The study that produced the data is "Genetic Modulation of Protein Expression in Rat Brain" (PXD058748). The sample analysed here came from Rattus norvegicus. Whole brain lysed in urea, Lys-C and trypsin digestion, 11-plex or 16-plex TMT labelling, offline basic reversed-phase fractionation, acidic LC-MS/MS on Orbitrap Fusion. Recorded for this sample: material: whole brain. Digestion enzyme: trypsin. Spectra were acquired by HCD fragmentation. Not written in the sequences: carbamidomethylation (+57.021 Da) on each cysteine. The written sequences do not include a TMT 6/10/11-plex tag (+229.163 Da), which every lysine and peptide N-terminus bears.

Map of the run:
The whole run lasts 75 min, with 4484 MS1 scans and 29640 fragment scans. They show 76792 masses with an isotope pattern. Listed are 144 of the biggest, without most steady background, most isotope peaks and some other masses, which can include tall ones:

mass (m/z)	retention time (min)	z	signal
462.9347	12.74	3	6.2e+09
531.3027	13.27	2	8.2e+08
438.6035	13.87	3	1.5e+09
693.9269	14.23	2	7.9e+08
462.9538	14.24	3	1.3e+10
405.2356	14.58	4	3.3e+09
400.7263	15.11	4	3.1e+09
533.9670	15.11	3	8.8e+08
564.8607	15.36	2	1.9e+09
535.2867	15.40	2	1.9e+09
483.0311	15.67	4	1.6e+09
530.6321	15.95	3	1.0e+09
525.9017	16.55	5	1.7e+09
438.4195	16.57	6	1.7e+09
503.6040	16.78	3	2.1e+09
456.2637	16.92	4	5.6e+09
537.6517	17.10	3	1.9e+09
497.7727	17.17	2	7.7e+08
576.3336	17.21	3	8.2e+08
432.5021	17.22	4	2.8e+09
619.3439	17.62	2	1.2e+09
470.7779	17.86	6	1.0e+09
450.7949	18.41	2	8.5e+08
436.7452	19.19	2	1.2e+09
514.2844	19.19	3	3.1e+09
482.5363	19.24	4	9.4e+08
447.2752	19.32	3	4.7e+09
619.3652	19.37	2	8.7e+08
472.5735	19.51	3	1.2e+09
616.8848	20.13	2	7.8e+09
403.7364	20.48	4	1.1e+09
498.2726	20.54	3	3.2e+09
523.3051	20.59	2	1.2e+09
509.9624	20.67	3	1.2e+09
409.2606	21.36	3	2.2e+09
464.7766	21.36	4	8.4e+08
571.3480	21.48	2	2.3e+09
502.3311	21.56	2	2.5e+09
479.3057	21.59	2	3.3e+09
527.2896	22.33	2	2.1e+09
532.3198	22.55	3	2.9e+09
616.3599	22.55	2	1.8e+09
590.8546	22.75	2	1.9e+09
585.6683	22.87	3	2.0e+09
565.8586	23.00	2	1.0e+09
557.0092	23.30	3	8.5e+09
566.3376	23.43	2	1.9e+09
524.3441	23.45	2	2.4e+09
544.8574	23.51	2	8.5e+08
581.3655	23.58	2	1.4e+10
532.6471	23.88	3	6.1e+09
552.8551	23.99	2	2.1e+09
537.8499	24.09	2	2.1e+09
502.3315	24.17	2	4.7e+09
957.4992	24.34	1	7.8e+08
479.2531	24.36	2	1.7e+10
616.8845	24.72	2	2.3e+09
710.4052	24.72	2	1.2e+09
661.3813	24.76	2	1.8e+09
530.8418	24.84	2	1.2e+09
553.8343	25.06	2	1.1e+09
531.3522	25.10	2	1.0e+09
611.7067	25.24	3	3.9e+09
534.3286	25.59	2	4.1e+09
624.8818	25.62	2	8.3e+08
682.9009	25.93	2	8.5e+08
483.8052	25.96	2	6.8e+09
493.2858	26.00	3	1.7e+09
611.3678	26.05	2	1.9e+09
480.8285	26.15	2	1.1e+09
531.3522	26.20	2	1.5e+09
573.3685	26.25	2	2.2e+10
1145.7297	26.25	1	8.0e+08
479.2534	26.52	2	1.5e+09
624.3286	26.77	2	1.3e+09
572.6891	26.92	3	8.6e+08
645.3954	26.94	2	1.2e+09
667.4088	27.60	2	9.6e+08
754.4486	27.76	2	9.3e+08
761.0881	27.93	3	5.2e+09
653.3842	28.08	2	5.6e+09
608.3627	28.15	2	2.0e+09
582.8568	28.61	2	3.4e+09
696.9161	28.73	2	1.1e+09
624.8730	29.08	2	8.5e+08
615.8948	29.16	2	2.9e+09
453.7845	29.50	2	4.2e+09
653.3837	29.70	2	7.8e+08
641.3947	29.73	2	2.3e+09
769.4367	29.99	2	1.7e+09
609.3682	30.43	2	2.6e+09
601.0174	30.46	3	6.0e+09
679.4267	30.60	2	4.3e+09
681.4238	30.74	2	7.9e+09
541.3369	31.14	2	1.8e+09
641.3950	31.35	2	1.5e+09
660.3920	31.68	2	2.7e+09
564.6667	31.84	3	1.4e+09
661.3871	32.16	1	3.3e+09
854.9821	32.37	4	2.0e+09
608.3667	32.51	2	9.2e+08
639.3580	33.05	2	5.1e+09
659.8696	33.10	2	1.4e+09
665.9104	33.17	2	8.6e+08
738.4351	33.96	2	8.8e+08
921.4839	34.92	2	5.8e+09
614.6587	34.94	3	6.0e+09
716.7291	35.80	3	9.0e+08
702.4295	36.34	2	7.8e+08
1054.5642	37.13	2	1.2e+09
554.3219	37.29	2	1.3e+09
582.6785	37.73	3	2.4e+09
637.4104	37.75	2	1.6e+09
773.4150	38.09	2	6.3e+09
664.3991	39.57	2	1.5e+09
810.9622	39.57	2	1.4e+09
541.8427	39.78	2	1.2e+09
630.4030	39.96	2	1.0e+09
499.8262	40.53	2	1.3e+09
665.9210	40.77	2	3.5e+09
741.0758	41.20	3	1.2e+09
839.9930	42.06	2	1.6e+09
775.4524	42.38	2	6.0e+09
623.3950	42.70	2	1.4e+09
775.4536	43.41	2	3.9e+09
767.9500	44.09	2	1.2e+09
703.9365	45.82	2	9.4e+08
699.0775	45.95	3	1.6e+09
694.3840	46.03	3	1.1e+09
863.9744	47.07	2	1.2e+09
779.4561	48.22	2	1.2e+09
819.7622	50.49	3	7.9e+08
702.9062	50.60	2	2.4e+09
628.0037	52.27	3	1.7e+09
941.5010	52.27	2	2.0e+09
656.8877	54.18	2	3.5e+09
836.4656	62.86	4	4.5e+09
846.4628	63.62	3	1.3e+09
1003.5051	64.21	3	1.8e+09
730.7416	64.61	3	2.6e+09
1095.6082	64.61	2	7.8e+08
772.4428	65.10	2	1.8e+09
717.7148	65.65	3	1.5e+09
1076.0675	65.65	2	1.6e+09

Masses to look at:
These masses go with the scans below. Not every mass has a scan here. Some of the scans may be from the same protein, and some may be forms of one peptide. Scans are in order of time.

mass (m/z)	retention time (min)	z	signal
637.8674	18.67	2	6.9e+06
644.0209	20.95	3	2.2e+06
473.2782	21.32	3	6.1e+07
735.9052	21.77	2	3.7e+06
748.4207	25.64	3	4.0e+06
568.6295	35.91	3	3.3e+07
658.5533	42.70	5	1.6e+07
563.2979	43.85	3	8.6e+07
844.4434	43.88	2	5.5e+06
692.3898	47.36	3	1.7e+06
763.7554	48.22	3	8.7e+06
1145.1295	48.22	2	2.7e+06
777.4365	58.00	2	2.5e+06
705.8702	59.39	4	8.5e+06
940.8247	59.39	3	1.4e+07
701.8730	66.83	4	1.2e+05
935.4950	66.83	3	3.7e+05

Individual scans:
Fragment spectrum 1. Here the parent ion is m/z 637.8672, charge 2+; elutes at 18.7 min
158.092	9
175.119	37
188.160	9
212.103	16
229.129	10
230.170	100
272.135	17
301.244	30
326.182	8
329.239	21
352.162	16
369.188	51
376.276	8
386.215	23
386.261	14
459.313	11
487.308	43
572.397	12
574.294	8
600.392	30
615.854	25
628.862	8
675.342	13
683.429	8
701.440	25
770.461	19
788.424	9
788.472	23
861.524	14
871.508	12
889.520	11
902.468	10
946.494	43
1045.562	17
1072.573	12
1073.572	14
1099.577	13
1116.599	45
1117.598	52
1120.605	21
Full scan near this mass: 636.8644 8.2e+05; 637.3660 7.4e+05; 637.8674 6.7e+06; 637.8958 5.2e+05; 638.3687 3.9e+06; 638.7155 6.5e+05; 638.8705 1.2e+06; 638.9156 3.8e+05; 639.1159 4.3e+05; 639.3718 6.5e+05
Peak annotations:
ion	m/z
y1-17	158.09
y1	175.12
int. PN	212.10
whole tag	230.17
y2-17	272.14
a1	301.24
b1	329.24
y3-17	369.19
y3	386.22
b2	386.26
a3	459.31
b3	487.31
a4	572.40
y5	574.29
b4	600.39
precursor-18(2+)	628.86
y6	675.34
b5-18	683.43
b5	701.44
b6-18	770.46
y7	788.42
b6	788.47
a7	861.52
b7-18	871.51
b7	889.52
y9	946.49
Best candidate: VGTITSTPNR
How sure: firm
Next best: nothing close
Protein: Protein phosphatase 1H (Ppm1h, Q5M821)

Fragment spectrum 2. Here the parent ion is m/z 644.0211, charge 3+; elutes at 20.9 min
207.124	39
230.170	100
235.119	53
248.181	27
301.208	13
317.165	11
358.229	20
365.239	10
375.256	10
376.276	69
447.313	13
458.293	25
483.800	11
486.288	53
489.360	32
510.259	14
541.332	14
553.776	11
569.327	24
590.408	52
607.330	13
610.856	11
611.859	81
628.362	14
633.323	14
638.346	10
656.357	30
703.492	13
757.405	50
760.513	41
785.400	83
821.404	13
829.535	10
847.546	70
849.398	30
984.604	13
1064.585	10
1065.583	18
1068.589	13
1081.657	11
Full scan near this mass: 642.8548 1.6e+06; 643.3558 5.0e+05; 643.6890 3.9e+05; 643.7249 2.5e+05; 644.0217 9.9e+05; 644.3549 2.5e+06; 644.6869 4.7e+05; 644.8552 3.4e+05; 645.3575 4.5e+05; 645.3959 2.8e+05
Peak annotations:
ion	m/z
int. PH-28	207.12
whole tag	230.17
int. PH	235.12
b1	301.21
b2	358.23
y1	376.28
a3	458.29
y7-18(2+)	483.80
b3	486.29
y2	489.36
y8(2+)	541.33
b4-64	569.33
y3	590.41
b4	633.32
precursor-17(3+)	638.35
b5-64	656.36
y4	703.49
y5	760.51
b6-64	785.40
a6	821.40
y6-18	829.54
y6	847.55
b6	849.40
y7	984.60
y8	1081.66
Best candidate: AGQM[+15.9949]SEPHSGLTLK
How sure: firm
Next best: nothing close
Protein: Adhesion G protein-coupled receptor B3 (Adgrb3, D4A831)

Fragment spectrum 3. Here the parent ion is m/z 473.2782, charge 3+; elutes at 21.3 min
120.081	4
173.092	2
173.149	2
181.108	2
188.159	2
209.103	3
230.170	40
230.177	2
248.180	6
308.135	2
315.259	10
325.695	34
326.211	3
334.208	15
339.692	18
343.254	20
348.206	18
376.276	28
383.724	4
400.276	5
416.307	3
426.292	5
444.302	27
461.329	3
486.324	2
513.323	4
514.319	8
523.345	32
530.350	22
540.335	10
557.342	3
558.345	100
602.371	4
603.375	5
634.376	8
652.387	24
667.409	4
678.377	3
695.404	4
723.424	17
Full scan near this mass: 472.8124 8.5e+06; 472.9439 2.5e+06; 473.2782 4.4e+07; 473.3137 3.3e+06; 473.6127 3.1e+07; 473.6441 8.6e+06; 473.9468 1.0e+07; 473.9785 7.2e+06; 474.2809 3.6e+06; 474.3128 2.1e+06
Peak annotations:
ion	m/z
imm. F	120.08
int. HA-28	181.11
int. HA	209.10
whole tag	230.17
a1	315.26
b4-17(2+)	339.69
b1	343.25
b4(2+)	348.21
y1	376.28
b5(2+)	383.72
a2	416.31
b2-18	426.29
b2	444.30
y2	523.35
a3	530.35
b3-18	540.34
b3	558.35
y3-18	634.38
y3	652.39
a4	667.41
b4-17	678.38
b4	695.40
y4	723.42
Best candidate: LTNHAEFK
How sure: firm
Next best: nothing close
Protein: WD repeat domain 47 (Wdr47, G3V9M3)

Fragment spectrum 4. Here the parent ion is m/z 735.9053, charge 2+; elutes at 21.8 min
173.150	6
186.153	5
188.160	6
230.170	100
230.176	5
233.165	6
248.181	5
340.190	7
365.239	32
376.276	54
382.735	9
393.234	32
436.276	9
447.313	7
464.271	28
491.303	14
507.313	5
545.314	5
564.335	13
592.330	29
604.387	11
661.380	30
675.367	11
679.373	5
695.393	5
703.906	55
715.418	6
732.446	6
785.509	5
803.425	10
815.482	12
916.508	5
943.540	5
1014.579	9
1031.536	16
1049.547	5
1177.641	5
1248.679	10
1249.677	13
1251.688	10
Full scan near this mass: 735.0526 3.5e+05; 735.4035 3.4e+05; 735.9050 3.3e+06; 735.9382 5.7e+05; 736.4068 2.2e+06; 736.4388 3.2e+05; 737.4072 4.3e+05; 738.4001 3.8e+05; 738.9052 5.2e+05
Peak annotations:
ion	m/z
whole tag	230.17
a1	365.24
y1	376.28
b1	393.23
a2	436.28
b2	464.27
y2	491.30
a3	564.34
b3	592.33
y3	604.39
b4-64	675.37
precursor-64(2+)	703.91
y4-17	715.42
y4	732.45
b5-64	803.43
y5-64	815.48
b6-64	916.51
y6-64	943.54
y7-64	1014.58
b7-64	1031.54
Best candidate: YAQM[+15.9949]QLDK
How sure: firm
Next best: nothing close
Protein: Beclin-1 (Becn1, Q91XJ1)

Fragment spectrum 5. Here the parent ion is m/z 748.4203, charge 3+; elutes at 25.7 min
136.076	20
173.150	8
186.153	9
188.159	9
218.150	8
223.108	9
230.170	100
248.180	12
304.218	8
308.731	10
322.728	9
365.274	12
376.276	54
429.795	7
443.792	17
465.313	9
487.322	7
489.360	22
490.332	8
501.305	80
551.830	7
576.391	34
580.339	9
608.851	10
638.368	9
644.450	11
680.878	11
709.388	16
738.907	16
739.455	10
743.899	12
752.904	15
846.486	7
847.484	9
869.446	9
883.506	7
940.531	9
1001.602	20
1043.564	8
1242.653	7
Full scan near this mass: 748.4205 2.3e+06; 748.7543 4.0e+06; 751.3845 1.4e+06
Peak annotations:
ion	m/z
imm. Y	136.08
whole tag	230.17
b2(2+)	322.73
y1	376.28
b4(2+)	443.79
y2	489.36
b5(2+)	501.31
b6(2+)	551.83
y3	576.39
b7(2+)	580.34
b8(2+)	608.85
b2	644.45
b10(2+)	680.88
b11(2+)	709.39
y4	739.46
b12-18(2+)	743.90
b12(2+)	752.90
b14-17(2+)	869.45
y6	883.51
y7	940.53
b5	1001.60
y11	1242.65
Best candidate: GKIEDTGGSGGSYSIK
How sure: firm
Next best: nothing close
Protein: Beclin-1 (Becn1, Q91XJ1)

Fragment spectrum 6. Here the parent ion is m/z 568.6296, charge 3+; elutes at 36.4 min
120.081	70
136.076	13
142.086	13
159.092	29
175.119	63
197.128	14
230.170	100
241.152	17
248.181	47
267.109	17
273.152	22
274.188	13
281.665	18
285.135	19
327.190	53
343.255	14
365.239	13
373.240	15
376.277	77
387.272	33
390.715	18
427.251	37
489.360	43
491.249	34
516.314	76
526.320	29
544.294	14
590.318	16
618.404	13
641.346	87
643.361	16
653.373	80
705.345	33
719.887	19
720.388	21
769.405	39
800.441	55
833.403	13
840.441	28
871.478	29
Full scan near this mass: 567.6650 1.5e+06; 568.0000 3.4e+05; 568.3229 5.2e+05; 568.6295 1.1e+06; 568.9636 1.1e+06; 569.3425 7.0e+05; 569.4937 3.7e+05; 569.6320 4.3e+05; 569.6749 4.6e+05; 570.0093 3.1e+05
Peak annotations:
ion	m/z
imm. F	120.08
y1	175.12
whole tag	230.17
int. HE	267.11
y2	274.19
int. FH	285.14
y5(2+)	327.19
y3	387.27
b2-64	427.25
b2	491.25
y4	516.31
b3-64	526.32
b3	590.32
b4-64	641.35
y5	653.37
b4	705.35
b5-64	769.41
y6	800.44
b5	833.40
b6-64	840.44
y7	871.48
Best candidate: M[+15.9949]NVDQAFHELVR
How sure: firm
Next best: nothing close
Protein: RCG40097 (Rras2, F7ESH4)

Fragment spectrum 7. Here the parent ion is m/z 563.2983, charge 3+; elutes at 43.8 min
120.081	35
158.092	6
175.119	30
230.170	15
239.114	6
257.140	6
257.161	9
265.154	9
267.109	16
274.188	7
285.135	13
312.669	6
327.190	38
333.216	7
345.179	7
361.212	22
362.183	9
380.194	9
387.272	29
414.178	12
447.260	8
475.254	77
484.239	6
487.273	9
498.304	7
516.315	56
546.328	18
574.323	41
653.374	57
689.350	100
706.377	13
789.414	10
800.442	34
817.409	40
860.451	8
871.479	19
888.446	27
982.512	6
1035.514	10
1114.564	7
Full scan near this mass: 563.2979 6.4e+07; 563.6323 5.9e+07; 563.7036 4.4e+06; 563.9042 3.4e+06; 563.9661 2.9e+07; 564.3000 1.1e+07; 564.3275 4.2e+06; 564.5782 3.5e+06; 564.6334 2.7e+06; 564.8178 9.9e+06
Against scan 6, the neutral mass is about 15.99 Da lighter. The peaks in common include scan 6's y1, y2, y3, y4, y5, y5(2+), y6 and y7. Shifted by that mass: that scan's b2 to 475.25, b3 to 574.32, b4 to 689.35, b5 to 817.41.
Peak annotations:
ion	m/z
imm. F	120.08
y1-17	158.09
y1	175.12
whole tag	230.17
int. HE-28	239.11
int. FH-28	257.14
y2-17	257.16
int. HE	267.11
y2	274.19
int. FH	285.14
y5(2+)	327.19
a1	333.22
b1	361.21
int. HEL-18	362.18
int. HEL	380.19
y3	387.27
int. FHE	414.18
a2	447.26
b2	475.25
y4-18	498.30
y4	516.32
a3	546.33
b3	574.32
y5	653.37
b4	689.35
a5	789.41
y6	800.44
b5	817.41
a6	860.45
y7	871.48
b6	888.45
y8-17	982.51
b7	1035.51
y9	1114.56
Best candidate: MNVDQAFHELVR
How sure: firm
Next best: nothing close
Protein: RCG40097 (Rras2, F7ESH4)

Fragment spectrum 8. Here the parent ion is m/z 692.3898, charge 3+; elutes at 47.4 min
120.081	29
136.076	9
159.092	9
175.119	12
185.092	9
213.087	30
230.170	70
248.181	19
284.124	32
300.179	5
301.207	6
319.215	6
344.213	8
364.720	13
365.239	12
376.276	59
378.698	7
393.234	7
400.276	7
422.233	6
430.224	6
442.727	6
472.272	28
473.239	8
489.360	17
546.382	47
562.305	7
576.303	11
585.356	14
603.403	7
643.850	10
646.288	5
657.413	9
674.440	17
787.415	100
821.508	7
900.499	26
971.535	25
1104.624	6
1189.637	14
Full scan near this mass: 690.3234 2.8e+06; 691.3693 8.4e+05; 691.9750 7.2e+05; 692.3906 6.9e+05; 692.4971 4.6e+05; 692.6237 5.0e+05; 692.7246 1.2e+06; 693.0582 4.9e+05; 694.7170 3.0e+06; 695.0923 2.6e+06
Peak annotations:
ion	m/z
imm. F	120.08
int. PD-28	185.09
int. PD	213.09
whole tag	230.17
int. APD	284.12
b1	344.21
y1	376.28
b2	472.27
y2	489.36
y3	546.38
b3	585.36
y4-17	657.41
y4	674.44
b5	787.42
y5	821.51
b6	900.50
b7	971.54
y8	1104.62
Best candidate: NQISDIAPDAFQGLK
How sure: firm
Next best: nothing close
Protein: Slit homolog 3 protein (Slit3, O88280)

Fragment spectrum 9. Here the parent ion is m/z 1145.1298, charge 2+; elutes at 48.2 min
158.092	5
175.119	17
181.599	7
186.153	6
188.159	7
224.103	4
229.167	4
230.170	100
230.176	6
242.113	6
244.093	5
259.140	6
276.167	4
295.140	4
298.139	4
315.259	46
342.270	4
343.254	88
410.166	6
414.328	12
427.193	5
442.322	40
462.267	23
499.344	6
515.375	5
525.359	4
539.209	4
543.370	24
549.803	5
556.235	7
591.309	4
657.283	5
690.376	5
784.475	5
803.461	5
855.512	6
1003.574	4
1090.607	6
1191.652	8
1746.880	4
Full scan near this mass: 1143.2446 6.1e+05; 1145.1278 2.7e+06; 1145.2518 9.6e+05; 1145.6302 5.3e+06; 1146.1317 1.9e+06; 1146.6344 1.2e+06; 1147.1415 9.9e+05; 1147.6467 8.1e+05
Peak annotations:
ion	m/z
y1-17	158.09
y1	175.12
int. PGS-18	224.10
whole tag	230.17
int. PGS	242.11
int. NE	244.09
y2-17	259.14
y2	276.17
a1	315.26
b1	343.25
a2	414.33
int. PGSAN	427.19
b2	442.32
y4	462.27
a3	515.38
b3-18	525.36
b3	543.37
int. PGSANE	556.24
y5	591.31
y6	690.38
b6	784.48
y7	803.46
b7	855.51
y9	1003.57
y10	1090.61
y11	1191.65
y17	1746.88
Best candidate: LVTPGSANETSSILVESVTR
How sure: firm
Next best: nothing close
Protein: Filamin B (Flnb, A0A0G2JXT8)

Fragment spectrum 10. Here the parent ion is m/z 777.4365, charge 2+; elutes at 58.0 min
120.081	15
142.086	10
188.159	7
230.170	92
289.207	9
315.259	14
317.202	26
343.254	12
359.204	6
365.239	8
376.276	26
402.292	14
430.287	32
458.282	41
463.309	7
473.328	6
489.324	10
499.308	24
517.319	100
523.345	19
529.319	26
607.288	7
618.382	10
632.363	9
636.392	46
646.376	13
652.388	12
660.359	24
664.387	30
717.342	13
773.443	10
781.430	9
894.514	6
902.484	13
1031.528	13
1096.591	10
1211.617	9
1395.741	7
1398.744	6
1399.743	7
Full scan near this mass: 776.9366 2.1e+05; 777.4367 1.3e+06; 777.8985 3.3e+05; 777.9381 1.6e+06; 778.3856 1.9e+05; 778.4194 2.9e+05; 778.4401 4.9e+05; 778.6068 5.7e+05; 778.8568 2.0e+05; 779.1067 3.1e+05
Peak annotations:
ion	m/z
imm. F	120.08
whole tag	230.17
a1	315.26
b1	343.25
y1	376.28
a2	430.29
b2	458.28
y2	523.35
b3	529.32
a4	632.36
y3	652.39
b4	660.36
b5	773.44
y4	781.43
y5	894.51
b6	902.48
b7	1031.53
y7	1096.59
y8	1211.62
Best candidate: LDAMLEEFK
How sure: firm
Next best: nothing close
Protein: Metal transporter CNNM2 (Cnnm2, Q5U2P1) (or a close relative)

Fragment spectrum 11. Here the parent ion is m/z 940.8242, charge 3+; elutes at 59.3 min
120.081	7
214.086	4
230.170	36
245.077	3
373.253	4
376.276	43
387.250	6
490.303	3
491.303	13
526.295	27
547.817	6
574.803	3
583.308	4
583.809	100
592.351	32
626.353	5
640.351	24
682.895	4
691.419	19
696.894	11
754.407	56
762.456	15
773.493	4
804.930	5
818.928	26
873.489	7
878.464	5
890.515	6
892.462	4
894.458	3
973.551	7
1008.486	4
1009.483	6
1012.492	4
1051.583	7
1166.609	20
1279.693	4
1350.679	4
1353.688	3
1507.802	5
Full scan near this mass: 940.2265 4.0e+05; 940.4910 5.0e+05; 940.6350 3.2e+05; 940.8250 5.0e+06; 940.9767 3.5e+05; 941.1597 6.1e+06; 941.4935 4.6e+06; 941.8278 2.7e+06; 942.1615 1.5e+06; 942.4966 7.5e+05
Peak annotations:
ion	m/z
imm. F	120.08
whole tag	230.17
int. DE	245.08
y1	376.28
b3(2+)	387.25
y2	491.30
b5(2+)	526.30
b6-18(2+)	574.80
b6(2+)	583.81
y3	592.35
b7(2+)	640.35
y4	691.42
b8(2+)	696.89
b9(2+)	754.41
y5	762.46
b3	773.49
b10(2+)	818.93
y6-17	873.49
y6	890.52
b11(2+)	892.46
y7-64	973.55
b5	1051.58
b6	1166.61
b7	1279.69
b9	1507.80
Best candidate: GKEYDDLLDEFM[+15.9949]QAVTDK
How sure: firm
Next best: nothing close
Protein: Malic enzyme (Me3, A0A0G2K4C6)

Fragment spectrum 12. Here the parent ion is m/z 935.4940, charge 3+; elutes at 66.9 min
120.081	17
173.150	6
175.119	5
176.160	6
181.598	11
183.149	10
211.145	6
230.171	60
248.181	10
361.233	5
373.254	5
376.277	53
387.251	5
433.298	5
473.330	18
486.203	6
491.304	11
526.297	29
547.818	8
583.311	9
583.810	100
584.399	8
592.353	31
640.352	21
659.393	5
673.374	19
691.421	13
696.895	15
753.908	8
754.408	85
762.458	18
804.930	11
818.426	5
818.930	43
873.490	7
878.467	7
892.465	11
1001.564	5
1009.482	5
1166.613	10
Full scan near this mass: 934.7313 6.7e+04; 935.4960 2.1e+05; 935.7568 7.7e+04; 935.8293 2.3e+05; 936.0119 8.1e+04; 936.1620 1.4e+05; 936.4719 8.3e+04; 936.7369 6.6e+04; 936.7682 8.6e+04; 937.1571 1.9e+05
Compared with scan 11, the neutral mass is about 15.99 Da lighter. Shared peaks include that scan's b9(2+), b10(2+), b11(2+), y1, y2, y3, y4 and y5.
Peak annotations:
ion	m/z
imm. F	120.08
whole tag	230.17
y1	376.28
b3(2+)	387.25
y2	491.30
b5(2+)	526.30
b6(2+)	583.81
y3	592.35
b7(2+)	640.35
y4	691.42
b8(2+)	696.90
b9(2+)	754.41
y5	762.46
b10(2+)	818.93
y6-17	873.49
b11(2+)	892.47
b6	1166.61
Best candidate: GKEYDDLLDEFMQAVTDK
How sure: firm
Next best: nothing close
Protein: Malic enzyme (Me3, A0A0G2K4C6)

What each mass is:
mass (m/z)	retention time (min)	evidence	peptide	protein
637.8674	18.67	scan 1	VGTITSTPNR	Ppm1h
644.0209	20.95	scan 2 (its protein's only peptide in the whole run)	AGQM[+15.9949]SEPHSGLTLK	Adgrb3 (rests on one peptide)
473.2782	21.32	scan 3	LTNHAEFK	Wdr47
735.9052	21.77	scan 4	YAQM[+15.9949]QLDK	Becn1
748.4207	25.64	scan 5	GKIEDTGGSGGSYSIK	Becn1
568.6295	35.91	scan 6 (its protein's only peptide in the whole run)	M[+15.9949]NVDQAFHELVR	Rras2 (rests on one peptide)
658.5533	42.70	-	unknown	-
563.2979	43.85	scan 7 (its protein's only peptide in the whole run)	MNVDQAFHELVR	Rras2 (rests on one peptide)
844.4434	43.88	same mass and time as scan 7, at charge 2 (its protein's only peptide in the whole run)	MNVDQAFHELVR	Rras2 (rests on one peptide)
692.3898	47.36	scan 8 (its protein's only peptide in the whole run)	NQISDIAPDAFQGLK	Slit3 (rests on one peptide)
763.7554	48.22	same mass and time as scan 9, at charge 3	LVTPGSANETSSILVESVTR	Flnb
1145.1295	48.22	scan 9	LVTPGSANETSSILVESVTR	Flnb
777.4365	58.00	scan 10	LDAMLEEFK	Cnnm2 (or a close relative)
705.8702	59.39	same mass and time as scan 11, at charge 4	GKEYDDLLDEFM[+15.9949]QAVTDK	Me3
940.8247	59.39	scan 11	GKEYDDLLDEFM[+15.9949]QAVTDK	Me3
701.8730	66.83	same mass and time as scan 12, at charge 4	GKEYDDLLDEFMQAVTDK	Me3
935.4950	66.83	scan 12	GKEYDDLLDEFMQAVTDK	Me3

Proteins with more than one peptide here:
- Scans 4 and 5: 2 peptides of Beclin-1 (Becn1, Q91XJ1). These scans cover residues 254-261 and 399-414 of its 448 residues.